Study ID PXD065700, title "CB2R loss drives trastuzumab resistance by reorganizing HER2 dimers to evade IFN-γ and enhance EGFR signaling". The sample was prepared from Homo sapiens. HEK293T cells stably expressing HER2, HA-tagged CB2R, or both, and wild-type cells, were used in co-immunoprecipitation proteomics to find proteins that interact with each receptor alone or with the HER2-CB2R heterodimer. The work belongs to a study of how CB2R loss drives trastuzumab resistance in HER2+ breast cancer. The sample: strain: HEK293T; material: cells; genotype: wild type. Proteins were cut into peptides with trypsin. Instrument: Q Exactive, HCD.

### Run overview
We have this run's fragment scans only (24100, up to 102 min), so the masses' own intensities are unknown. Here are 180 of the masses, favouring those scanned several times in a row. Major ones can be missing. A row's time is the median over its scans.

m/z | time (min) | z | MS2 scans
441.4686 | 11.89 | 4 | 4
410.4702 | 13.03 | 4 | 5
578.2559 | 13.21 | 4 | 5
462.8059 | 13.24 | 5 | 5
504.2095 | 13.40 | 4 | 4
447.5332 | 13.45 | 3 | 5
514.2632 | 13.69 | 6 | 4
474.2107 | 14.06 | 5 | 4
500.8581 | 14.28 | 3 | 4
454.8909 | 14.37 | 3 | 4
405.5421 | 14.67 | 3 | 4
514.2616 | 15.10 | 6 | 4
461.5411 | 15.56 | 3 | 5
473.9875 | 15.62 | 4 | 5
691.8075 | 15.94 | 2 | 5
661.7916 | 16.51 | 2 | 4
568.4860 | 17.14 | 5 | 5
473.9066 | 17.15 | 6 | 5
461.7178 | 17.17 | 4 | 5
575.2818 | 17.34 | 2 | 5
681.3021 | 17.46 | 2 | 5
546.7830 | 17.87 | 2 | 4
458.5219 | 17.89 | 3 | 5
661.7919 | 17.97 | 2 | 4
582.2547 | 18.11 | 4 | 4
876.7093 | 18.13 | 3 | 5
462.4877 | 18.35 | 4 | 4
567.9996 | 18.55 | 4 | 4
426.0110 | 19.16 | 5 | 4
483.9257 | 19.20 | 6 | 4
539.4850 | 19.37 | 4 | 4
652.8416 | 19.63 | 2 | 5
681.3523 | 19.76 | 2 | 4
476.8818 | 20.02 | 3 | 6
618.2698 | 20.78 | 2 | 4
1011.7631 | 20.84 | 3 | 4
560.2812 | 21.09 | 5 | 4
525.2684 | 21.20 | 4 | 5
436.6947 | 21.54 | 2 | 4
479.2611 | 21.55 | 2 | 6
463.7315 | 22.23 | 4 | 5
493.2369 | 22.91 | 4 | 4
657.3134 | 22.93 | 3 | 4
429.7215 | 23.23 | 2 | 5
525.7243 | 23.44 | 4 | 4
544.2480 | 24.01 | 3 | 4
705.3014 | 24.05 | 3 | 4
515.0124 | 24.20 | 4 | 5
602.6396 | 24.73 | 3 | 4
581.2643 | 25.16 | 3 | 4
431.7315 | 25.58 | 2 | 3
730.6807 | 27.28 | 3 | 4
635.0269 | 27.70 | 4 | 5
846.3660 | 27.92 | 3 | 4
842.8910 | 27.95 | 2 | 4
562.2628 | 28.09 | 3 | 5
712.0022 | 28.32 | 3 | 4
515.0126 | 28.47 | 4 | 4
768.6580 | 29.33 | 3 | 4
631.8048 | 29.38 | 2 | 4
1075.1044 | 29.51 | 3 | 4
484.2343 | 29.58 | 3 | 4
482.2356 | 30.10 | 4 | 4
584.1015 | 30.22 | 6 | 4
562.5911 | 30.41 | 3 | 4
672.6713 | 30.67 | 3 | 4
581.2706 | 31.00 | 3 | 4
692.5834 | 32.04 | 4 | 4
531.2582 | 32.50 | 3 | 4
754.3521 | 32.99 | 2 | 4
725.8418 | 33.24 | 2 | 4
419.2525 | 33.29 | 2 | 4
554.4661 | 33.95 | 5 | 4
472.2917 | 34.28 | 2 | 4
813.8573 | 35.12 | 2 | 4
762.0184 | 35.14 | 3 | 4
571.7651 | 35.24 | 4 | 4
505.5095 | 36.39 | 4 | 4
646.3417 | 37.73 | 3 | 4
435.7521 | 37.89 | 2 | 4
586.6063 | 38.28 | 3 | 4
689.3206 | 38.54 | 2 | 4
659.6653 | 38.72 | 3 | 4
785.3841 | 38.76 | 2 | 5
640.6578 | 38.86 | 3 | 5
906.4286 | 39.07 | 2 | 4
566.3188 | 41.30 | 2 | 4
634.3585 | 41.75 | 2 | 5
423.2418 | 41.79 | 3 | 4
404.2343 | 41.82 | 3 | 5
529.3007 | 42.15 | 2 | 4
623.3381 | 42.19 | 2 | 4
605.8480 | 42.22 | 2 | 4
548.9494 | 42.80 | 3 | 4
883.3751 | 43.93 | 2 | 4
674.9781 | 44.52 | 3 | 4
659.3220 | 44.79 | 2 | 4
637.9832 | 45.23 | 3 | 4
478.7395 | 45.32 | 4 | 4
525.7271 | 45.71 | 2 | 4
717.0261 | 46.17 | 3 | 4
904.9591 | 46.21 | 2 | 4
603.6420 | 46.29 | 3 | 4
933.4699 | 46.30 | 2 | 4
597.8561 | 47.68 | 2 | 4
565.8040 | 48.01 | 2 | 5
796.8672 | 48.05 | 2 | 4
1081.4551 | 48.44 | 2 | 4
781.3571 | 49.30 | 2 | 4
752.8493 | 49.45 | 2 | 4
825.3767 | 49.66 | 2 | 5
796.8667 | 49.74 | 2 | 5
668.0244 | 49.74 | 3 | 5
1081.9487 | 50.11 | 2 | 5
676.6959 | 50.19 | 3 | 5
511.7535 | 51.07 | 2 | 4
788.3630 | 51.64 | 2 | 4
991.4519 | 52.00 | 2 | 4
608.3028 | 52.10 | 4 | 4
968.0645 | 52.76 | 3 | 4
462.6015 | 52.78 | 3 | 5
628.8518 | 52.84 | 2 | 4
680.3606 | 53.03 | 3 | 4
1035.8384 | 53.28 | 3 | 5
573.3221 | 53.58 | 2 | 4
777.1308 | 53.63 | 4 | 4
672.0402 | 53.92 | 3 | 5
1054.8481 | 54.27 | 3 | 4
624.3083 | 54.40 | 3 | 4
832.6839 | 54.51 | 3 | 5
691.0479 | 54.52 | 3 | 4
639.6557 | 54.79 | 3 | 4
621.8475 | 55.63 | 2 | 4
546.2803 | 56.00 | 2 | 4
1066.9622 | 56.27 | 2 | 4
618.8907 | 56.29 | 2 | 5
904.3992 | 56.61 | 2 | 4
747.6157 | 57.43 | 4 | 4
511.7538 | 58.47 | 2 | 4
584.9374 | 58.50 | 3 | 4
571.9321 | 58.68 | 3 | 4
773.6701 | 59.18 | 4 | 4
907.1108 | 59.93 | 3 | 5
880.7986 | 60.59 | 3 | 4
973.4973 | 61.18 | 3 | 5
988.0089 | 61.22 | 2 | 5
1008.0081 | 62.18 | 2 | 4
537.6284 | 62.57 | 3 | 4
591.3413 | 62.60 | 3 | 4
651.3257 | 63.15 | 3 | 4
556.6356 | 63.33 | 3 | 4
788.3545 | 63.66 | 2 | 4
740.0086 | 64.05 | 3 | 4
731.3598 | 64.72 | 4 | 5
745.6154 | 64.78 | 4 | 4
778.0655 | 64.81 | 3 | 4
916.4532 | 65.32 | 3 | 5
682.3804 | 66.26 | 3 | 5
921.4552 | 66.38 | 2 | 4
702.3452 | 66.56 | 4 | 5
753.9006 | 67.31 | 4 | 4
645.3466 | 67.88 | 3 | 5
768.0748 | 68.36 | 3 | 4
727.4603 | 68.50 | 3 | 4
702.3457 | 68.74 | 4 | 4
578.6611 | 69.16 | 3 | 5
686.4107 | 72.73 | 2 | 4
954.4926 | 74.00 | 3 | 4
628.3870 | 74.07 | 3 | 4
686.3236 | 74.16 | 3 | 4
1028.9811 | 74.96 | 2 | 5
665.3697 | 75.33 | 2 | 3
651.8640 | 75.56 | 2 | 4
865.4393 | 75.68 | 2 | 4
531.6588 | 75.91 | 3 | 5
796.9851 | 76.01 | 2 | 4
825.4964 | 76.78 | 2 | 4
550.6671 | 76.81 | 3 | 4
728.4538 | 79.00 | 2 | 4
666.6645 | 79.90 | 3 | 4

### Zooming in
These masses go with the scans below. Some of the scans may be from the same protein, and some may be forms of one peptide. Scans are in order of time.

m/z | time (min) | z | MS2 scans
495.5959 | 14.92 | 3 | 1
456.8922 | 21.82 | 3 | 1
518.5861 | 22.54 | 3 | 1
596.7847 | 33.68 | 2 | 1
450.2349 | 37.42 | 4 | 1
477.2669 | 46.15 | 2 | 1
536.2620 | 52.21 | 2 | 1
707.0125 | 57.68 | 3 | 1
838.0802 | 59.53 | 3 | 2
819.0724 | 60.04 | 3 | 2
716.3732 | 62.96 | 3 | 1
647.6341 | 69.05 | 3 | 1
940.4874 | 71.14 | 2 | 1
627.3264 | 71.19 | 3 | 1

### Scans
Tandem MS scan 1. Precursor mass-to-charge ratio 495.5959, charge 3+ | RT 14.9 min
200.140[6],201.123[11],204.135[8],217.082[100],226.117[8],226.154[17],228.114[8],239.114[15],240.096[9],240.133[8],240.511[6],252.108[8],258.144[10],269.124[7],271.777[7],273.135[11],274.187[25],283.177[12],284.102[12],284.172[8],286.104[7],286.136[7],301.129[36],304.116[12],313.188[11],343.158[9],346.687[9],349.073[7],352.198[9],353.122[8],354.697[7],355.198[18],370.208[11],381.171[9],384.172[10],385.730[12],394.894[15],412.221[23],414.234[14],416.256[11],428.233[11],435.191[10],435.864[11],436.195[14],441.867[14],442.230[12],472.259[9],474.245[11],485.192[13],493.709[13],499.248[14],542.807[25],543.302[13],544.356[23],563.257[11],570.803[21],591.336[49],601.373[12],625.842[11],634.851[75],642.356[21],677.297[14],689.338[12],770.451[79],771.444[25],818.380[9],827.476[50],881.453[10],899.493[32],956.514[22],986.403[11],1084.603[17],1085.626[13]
Candidates:
1. SESPKE[Carbamidomethyl]PEQLRK: 30%
2. SESPK[Carbamidomethyl]EPEQLRK: 30%
3. SESPKEPE[Carbamidomethyl]QLRK: 10%
4. anything else: 30%
The doubt is over which residue is modified.
Fragment ions (best match): y4 (544.356), y6 (770.451), y6++ (385.730), y7 (956.514), y8 (1084.603), y8++ (542.807), y9++ (591.336), y10++ (634.851), b2 (217.082), b3 (304.116), y3-NH3++ (200.140), y10-H2O++ (625.842), b3-H2O (286.104), int SPK (313.188), int PKE[Carbamidomethyl] (412.221), int ESPK (442.230), int SPKE[Carbamidomethyl] (499.248)

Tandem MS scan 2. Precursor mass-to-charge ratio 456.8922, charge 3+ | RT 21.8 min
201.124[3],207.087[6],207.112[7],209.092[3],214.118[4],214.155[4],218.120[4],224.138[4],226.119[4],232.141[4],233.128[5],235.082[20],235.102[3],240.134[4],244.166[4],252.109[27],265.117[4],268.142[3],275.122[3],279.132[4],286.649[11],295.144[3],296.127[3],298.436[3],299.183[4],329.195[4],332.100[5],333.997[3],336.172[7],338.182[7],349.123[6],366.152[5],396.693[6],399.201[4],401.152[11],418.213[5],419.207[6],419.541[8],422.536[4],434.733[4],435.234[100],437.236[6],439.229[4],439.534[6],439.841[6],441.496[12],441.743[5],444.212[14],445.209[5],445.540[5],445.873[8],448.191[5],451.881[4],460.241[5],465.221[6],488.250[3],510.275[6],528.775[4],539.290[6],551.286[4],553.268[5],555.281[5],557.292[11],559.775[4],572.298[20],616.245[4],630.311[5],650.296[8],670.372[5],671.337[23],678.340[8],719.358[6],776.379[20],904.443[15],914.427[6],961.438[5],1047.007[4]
Candidates:
1. NHNVQGFHPYR: 99%
Fragment ions: y2 (338.182), y3 (435.234), y3++ (218.120), y4 (572.298), y4++ (286.649), y5 (719.358), y6 (776.379), y7 (904.443), b2 (252.109), b3 (366.152), b4 (465.221), b6 (650.296), y3-NH3 (418.213), y7-NH3++ (444.212), b2-NH3 (235.082), b3-NH3 (349.123), b4-NH3 (448.191), int NV (214.118), int NVQG (399.201)

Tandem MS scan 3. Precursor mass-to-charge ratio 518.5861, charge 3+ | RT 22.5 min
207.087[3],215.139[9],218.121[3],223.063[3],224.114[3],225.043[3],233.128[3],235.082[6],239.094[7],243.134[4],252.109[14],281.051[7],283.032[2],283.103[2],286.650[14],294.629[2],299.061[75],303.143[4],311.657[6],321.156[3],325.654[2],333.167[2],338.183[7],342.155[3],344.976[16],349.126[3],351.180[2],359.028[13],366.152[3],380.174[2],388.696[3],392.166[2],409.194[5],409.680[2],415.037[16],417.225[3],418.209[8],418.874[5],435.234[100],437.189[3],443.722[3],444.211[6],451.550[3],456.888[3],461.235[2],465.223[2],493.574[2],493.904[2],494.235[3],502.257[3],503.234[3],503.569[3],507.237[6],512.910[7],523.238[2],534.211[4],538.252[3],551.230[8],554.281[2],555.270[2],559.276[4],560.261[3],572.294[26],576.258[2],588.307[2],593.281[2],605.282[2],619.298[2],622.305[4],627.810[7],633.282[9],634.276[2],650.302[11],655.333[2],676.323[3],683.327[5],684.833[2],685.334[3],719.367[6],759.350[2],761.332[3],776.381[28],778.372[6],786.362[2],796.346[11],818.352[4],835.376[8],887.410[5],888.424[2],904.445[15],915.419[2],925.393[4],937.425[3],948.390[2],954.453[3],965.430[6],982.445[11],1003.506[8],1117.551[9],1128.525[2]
Against scan 2, the neutral mass is about 185.08 Da heavier. Shared peaks include scan 2's y2, y3, y3++, y4, y4++, y5, y6 and y7. Shifted by that mass: that scan's b2 to 437.189 (b4 here), b3 to 551.230 (b5 here), b4 to 650.302 (b6 here), b6 to 835.376 (b8 here).
Candidates:
1. GQNHNVQGFHPYR: 99%
Fragment ions: y2 (338.183), y3 (435.234), y3++ (218.121), y4 (572.294), y4++ (286.650), y5 (719.367), y6 (776.381), y6++ (388.696), y7 (904.445), y8 (1003.506), y8++ (502.257), y9 (1117.551), y9++ (559.276), y10++ (627.810), y10+++ (418.874), y11++ (684.833), y11+++ (456.888), b4 (437.189), b5 (551.230), b6 (650.302), b6++ (325.654), b7 (778.372), b8 (835.376), b9 (982.445), b10++ (560.261), y2-NH3 (321.156), y3-H2O (417.225), y3-NH3 (418.209), y4-H2O (554.281), y4-NH3 (555.270), y6-NH3 (759.350), y7-NH3 (887.410), y7-NH3++ (444.211), y10-NH3++ (619.298), y11-NH3++ (676.323), b3-NH3 (283.103), b5-NH3 (534.211), b6-NH3 (633.282), b7-NH3 (761.332), b8-NH3 (818.352), b8-H2O++ (409.194), b8-NH3++ (409.680), b9-NH3 (965.430), a5 (523.238), a6 (622.305), a9 (954.453), precursor-NH3+++ (512.910), int NH-CO (224.114), int NH (252.109), int GFH (342.155), int HNV (351.180), int NHN (366.152), int NHNV (465.223), y11++ isotope (685.334)

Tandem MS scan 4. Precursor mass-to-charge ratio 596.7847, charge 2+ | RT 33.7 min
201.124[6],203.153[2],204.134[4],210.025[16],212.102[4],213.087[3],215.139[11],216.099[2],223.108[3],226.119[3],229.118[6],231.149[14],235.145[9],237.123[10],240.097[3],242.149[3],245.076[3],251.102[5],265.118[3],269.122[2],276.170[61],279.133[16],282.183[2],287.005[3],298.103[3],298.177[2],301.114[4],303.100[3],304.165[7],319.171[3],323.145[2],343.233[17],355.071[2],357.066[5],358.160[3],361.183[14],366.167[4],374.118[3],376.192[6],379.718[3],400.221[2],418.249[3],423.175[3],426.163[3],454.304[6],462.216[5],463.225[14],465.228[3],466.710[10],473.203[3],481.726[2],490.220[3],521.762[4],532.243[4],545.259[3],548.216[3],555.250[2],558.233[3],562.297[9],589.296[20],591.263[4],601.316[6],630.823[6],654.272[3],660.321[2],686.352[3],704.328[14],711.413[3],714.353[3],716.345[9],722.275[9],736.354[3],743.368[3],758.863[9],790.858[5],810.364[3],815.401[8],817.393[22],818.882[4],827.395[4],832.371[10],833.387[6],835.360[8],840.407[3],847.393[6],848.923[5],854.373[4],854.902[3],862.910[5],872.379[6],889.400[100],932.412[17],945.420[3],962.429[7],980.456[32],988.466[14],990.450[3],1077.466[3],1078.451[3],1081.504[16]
Candidates:
1. [Carbamidomethyl]-FVGQDVEGER: 85%
2. anything else: 15%
Fragment ions: y4 (490.220), y5 (589.296), y6 (704.328), y9 (988.466), b2 (304.165), b3 (361.183), b7 (832.371), b8 (889.400), y4-NH3 (473.203), b8-NH3 (872.379), a2 (276.170), int GQD (301.114)

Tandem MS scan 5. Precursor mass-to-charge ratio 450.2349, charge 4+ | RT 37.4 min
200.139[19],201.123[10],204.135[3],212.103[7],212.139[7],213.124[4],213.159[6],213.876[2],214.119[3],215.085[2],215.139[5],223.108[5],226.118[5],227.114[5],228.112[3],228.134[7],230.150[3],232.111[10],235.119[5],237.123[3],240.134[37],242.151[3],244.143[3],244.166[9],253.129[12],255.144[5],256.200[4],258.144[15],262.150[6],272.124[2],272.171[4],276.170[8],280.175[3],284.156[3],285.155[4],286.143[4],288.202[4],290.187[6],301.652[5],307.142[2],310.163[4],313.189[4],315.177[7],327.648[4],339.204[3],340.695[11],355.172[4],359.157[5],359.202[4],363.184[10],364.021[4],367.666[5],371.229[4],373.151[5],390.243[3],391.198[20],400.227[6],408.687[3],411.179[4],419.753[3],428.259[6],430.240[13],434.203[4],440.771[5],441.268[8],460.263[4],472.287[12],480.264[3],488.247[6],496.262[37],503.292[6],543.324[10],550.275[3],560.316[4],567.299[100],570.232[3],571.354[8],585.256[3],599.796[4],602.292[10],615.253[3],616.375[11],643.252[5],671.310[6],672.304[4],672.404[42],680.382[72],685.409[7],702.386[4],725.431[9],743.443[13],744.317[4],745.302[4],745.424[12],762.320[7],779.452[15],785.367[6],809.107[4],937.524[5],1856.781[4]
Candidates:
1. FKDPNC[Carbamidomethyl]VGTVLASRPH: 99%
Fragment ions: y2 (253.129), y4 (496.262), y5 (567.299), y5++ (284.156), y6 (680.382), y6++ (340.695), y7 (779.452), y9 (937.524), b2 (276.170), b3 (391.198), b4 (488.247), b5 (602.292), b5++ (301.652), b6 (762.320), y2-H2O (235.119), y5-NH3 (550.275), y9-H2O++ (460.263), b6-H2O (744.317), b6-NH3 (745.302), b6-NH3++ (373.151), int VGT-H2O (240.134), int VGT (258.144), int ASR (315.177), int GTVL (371.229), int LASR (428.259)

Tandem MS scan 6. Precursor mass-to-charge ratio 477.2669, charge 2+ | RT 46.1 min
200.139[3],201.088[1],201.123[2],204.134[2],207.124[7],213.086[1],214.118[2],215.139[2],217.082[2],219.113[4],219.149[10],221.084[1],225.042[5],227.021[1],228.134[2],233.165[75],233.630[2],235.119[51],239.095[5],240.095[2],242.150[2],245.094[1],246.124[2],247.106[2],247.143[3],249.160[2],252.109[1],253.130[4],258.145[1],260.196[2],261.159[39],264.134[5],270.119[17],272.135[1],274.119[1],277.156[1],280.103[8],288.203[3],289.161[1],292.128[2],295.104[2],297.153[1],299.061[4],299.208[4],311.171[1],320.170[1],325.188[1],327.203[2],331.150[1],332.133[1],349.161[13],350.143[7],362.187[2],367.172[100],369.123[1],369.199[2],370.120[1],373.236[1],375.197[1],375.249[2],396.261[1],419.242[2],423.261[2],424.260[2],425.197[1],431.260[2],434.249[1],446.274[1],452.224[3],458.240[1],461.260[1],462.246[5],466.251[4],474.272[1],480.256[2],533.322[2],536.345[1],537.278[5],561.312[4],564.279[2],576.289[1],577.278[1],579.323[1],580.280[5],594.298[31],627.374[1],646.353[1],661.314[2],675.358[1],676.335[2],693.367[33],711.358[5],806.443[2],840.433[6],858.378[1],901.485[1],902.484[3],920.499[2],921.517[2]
Candidates:
1. IFVGGIPHN: 99%
Fragment ions: y2 (270.119), y3 (367.172), y4 (480.256), y5 (537.278), y6 (594.298), y7 (693.367), y8 (840.433), b2 (261.159), b5 (474.272), y2-H2O (252.109), y3-H2O (349.161), y3-NH3 (350.143), y4-H2O (462.246), y6-NH3 (577.278), y7-NH3 (676.335), a2 (233.165), a5 (446.274), int PH-CO (207.124), int VGG (214.118), int FV-CO (219.149), int GGI (228.134), int PH (235.119), int FV (247.143), int GGIP (325.188), int VGGI (327.203)

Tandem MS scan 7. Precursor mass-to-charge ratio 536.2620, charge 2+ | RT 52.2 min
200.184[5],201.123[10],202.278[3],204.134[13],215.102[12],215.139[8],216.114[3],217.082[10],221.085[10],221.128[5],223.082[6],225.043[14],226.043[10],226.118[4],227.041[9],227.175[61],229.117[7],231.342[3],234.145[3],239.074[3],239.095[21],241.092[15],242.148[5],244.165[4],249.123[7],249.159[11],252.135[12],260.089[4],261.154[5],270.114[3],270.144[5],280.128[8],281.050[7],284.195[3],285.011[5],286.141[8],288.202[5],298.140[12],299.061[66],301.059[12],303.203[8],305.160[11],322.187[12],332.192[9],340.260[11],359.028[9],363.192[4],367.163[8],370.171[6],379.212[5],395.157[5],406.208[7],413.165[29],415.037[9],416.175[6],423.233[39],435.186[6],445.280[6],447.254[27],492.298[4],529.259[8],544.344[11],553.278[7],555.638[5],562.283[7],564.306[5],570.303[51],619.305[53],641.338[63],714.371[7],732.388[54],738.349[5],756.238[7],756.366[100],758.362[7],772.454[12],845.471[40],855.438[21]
Candidates:
1. ESVDAFTFR: 99%
Fragment ions: y2 (322.187), y3 (423.233), y4 (570.303), y5 (641.338), y6 (756.366), y7 (855.438), b2 (217.082), y2-NH3 (305.160), y3-NH3 (406.208), y4-NH3 (553.278), y6-H2O (738.349), y6-NH3++ (370.171), b3-H2O (298.140), b4-H2O (413.165), int VDA (286.141), int DAFT (435.186)

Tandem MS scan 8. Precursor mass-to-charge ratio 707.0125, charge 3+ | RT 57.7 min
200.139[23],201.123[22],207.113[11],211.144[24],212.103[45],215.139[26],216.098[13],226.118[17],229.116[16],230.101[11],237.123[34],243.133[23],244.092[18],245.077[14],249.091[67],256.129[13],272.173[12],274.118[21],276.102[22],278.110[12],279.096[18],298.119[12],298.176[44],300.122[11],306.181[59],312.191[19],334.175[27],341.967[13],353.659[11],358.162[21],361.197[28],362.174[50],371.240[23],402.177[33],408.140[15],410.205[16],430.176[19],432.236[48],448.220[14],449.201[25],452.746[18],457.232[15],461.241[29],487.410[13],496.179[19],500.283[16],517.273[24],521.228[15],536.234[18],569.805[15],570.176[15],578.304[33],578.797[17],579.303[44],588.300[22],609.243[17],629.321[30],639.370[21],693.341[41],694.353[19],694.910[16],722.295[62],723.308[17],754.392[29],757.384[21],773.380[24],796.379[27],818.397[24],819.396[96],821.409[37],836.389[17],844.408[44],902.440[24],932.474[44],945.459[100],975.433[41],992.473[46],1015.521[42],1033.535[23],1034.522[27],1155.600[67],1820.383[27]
Candidates:
1. [Carbamidomethyl]-YIDSADLEPITSQEEPVR: 75%
2. anything else: 25%
Fragment ions: y3 (371.240), y4 (500.283), y5 (629.321), y6 (757.384), y7 (844.408), y8 (945.459), y10 (1155.600), y10++ (578.304), b2 (334.175), b3 (449.201), b4 (536.234), b6 (722.295), a2 (306.181), int PIT (312.191), int DLE (358.162)

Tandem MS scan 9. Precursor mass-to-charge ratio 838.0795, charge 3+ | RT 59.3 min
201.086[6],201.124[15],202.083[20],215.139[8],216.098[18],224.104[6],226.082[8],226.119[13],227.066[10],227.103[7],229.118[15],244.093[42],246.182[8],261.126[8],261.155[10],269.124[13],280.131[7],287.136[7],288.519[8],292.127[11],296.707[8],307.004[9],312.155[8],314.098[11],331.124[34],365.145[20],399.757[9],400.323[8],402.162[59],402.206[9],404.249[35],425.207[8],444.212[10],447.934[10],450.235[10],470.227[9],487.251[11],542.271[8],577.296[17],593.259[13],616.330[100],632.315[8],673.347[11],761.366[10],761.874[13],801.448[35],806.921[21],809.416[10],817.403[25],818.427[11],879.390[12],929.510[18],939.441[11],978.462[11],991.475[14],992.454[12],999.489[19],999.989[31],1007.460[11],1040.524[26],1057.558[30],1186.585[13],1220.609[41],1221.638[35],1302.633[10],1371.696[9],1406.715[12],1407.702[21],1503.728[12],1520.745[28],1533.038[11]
Candidates:
1. ASQDISNYLNWYQQK[Carbamidomethyl]PDGTVK: 70%
2. anything else: 30%
Fragment ions: y2 (246.182), y4 (404.249), y6 (616.330), y7 (801.448), y8 (929.510), y9 (1057.558), y10 (1220.609), y11 (1406.715), y12 (1520.745), y16++ (999.489), b3 (287.136), b4 (402.162), b8 (879.390), b9 (992.454), y9-NH3 (1040.524), y12-NH3 (1503.728), b3-H2O (269.124), int SQD (331.124), int SNY (365.145), int SQDI (444.212), int PDGTV (470.227), y16++ isotope (999.989)

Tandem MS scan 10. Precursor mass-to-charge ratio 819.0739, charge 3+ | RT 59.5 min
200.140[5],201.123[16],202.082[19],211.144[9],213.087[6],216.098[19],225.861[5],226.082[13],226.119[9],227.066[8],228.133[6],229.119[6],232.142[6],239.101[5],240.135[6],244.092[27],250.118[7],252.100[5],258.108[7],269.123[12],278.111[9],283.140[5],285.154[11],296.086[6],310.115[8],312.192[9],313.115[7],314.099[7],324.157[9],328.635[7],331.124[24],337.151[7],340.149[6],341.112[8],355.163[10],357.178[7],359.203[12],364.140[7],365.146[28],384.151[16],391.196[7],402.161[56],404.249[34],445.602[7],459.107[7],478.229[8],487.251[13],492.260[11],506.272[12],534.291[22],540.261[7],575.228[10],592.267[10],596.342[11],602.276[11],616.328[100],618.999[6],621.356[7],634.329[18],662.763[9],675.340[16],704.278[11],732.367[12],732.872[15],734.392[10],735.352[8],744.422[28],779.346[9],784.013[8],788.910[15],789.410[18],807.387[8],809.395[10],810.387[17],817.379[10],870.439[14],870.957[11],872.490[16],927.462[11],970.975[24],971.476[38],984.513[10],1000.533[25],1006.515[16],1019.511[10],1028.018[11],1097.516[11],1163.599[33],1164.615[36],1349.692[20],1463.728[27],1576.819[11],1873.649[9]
Candidates:
1. ASQDISNYLNWYQQKPDGTVK: 99%
Fragment ions: y4 (404.249), y6 (616.328), y7 (744.422), y8 (872.490), y9 (1000.533), y10 (1163.599), y11 (1349.692), y11++ (675.340), y12 (1463.728), y12++ (732.367), y13 (1576.819), y13++ (788.910), y14++ (870.439), y15++ (927.462), y16++ (970.975), b4 (402.161), b6 (602.276), y9-NH3++ (492.260), b3-H2O (269.123), b4-H2O (384.151), int SQD-H2O (313.115), int SQD (331.124), int QDI (357.178), int SNY (365.146), int NYL (391.196), int ISNY (478.229), y12++ isotope (732.872), y13++ isotope (789.410), y16++ isotope (971.476)

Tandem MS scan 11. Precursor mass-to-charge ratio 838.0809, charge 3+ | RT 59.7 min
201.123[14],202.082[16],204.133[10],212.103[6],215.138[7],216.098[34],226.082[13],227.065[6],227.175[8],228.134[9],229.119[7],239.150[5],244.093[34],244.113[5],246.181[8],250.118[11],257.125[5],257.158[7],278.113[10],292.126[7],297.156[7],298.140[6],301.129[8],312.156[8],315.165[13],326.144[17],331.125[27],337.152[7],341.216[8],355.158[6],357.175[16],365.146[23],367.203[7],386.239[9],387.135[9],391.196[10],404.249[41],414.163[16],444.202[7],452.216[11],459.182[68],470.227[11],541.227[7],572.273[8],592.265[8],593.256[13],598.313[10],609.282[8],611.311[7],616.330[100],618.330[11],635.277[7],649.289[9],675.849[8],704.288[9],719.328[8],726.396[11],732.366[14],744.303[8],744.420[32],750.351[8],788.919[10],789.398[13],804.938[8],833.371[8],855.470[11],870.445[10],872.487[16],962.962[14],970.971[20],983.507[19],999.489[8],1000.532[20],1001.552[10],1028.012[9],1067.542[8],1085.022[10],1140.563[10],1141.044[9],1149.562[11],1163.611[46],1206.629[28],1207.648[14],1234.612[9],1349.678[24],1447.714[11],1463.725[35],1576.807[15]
Against scan 10, this peptide measures about 57.02 Da heavier. The peaks in common include that scan's y10, y11, y12, y12++, y13, y13++, y14++ and y16++. Moved by the same mass: scan 10's b4 to 459.182.
Candidates:
1. [Carbamidomethyl]-ASQDISNYLNWYQQKPDGTVK: 75%
2. anything else: 25%
Fragment ions: y2 (246.181), y4 (404.249), y6 (616.330), y7 (744.420), y8 (872.487), y9 (1000.532), y10 (1163.611), y11 (1349.678), y12 (1463.725), y12++ (732.366), y13 (1576.807), y13++ (788.919), y14++ (870.445), y16++ (970.971), y18++ (1085.022), b2 (216.098), b4 (459.182), b5 (572.273), y4-H2O (386.239), y6-H2O (598.313), y8-NH3 (855.470), y9-NH3 (983.507), y19-NH3++ (1140.563), b3-H2O (326.144), int IS (201.123), int SN (202.082), int LN (228.134), int DI (229.119), int QD (244.093), int NY-CO (250.118), int QQ (257.125), int QK (257.158), int NY (278.113), int YQ (292.126), int ISN-H2O (297.156), int NW (301.129), int ISN (315.165), int SQD (331.125), int QDI (357.175), int SNY (365.146), int NYL (391.196)

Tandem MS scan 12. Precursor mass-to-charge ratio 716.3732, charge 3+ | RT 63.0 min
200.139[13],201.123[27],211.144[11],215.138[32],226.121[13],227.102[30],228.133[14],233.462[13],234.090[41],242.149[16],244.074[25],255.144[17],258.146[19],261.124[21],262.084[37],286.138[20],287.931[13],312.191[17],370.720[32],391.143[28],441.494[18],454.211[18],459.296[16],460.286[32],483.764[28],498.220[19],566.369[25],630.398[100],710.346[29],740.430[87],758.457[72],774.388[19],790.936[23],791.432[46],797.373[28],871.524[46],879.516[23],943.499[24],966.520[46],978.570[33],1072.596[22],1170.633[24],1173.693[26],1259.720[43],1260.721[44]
Candidates:
1. C[Carbamidomethyl]TFSAPSHSTSLLQGLATLR: 90%
Fragment ions: y4 (460.286), y6 (630.398), y7 (758.457), y8 (871.524), y12 (1259.720), y15++ (790.936), y18++ (943.499), b2 (262.084), y7-H2O (740.430), y7-H2O++ (370.720), b2-H2O (244.074), b3-H2O (391.143), a2 (234.090), precursor-H2O+++ (710.346), int SL (201.123), int TL (215.138), int LQ (242.149), y12 isotope (1260.721)

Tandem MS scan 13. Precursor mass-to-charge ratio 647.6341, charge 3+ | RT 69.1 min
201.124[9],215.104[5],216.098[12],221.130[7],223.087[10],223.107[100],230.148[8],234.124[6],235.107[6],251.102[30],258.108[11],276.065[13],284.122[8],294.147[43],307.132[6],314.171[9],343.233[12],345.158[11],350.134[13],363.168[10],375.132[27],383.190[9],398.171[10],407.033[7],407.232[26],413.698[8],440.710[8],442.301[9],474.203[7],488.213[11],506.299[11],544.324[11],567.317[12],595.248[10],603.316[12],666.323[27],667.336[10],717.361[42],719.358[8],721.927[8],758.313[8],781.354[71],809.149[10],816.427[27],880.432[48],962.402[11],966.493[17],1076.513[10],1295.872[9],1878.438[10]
Candidates:
1. SYFSQYGEVVDC[Carbamidomethyl]VIM[Oxidation]K: 99%
Fragment ions: y2 (294.147), y3 (407.232), y4 (506.299), y5 (666.323), y6 (781.354), y7 (880.432), y7++ (440.710), b2 (251.102), b3 (398.171), b8 (962.402), y2-CH4SO (230.148), y3-CH4SO (343.233), y4-CH4SO (442.301), y6-CH4SO (717.361), y7-CH4SO (816.427), b5-H2O (595.248), b6-H2O (758.313), a2 (223.107), int VD (215.104), int SQ (216.098), int FS (235.107), int DC[Carbamidomethyl] (276.065), int VVD (314.171), int YGE (350.134), int FSQ (363.168), int VDC[Carbamidomethyl] (375.132), int VVDC[Carbamidomethyl] (474.203), int DC[Carbamidomethyl]VI (488.213)

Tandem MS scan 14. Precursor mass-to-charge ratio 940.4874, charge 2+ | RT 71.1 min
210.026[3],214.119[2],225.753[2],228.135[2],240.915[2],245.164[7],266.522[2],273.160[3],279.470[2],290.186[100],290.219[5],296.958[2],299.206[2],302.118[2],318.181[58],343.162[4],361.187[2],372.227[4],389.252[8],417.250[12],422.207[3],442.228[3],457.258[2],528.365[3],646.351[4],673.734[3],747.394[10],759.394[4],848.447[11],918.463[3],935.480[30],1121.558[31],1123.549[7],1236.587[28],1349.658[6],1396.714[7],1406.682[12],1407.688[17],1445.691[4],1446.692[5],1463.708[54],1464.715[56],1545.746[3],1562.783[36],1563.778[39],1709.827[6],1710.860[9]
Candidates:
1. [Carbamidomethyl]-LFVGGLDWSTTQETLR: 70%
2. anything else: 30%
Fragment ions: y3 (389.252), y5 (646.351), y6 (747.394), y7 (848.447), y8 (935.480), y9 (1121.558), y10 (1236.587), y11 (1349.658), y12 (1406.682), y13 (1463.708), y14 (1562.783), b2 (318.181), b3 (417.250), b7 (759.394), y3-NH3 (372.227), y13-H2O (1445.691), y13-NH3 (1446.692), y14-NH3 (1545.746), a2 (290.186), int VGG (214.119), int GGL (228.135), int GGLD (343.162), int FVGG (361.187), y12 isotope (1407.688), y13 isotope (1464.715), y14 isotope (1563.778)

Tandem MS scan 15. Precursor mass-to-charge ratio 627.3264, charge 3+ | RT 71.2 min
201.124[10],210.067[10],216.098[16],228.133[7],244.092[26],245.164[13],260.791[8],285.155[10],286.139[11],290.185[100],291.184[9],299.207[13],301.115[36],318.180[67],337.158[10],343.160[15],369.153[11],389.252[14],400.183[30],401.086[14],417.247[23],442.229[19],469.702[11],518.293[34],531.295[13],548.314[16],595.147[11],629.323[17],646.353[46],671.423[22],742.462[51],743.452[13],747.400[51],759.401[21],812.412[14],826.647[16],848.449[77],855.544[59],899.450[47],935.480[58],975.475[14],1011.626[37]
Candidates:
1. [Carbamidomethyl]-LFVGGLDWSTTQETLR: 75%
2. anything else: 25%
Fragment ions: y3 (389.252), y4 (518.293), y5 (646.353), y6 (747.400), y7 (848.449), y8 (935.480), b2 (318.180), b3 (417.247), b5 (531.295), b7 (759.401), y5-NH3 (629.323), a2 (290.185), int GGL (228.133), int GLD (286.139), int GGLD (343.160)

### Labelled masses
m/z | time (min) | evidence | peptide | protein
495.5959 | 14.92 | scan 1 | SESPKE[Carbamidomethyl]PEQLRK (only a guess) | HNRNPA1 (or a close relative), if the peptide is right
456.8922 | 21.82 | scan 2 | NHNVQGFHPYR | DAZAP1
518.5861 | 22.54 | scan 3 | GQNHNVQGFHPYR | DAZAP1
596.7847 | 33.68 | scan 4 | [Carbamidomethyl]-FVGQDVEGER | CTPS1
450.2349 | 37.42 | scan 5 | FKDPNC[Carbamidomethyl]VGTVLASRPH | DAZAP1
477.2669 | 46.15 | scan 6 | IFVGGIPHN | DAZAP1
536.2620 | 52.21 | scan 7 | ESVDAFTFR | KLHL26
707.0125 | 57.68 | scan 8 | [Carbamidomethyl]-YIDSADLEPITSQEEPVR (uncertain) | CTPS1, if the peptide is right
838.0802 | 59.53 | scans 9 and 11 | [Carbamidomethyl]-ASQDISNYLNWYQQKPDGTVK (uncertain) | -
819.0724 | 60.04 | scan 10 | ASQDISNYLNWYQQKPDGTVK | -
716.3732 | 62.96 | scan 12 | C[Carbamidomethyl]TFSAPSHSTSLLQGLATLR | KLHL26
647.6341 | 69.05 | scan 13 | SYFSQYGEVVDC[Carbamidomethyl]VIM[Oxidation]K | DAZAP1
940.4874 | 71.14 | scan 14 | [Carbamidomethyl]-LFVGGLDWSTTQETLR (uncertain) | DAZAP1, if the peptide is right
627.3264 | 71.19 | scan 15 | [Carbamidomethyl]-LFVGGLDWSTTQETLR (uncertain) | DAZAP1, if the peptide is right

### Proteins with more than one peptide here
- Scans 2, 3, 5, 6 and 13: 5 peptides of DAZ-associated protein 1 (DAZAP1, Q96EP5). These scans cover residues 28-43, 58-73, 115-123 and 394-406 of its 407 residues. Scans 14 and 15 may belong here too.
- Scans 7 and 12: 2 peptides of Kelch-like protein 26 (KLHL26, Q53HC5). These scans cover residues 38-57 and 182-190 of its 615 residues.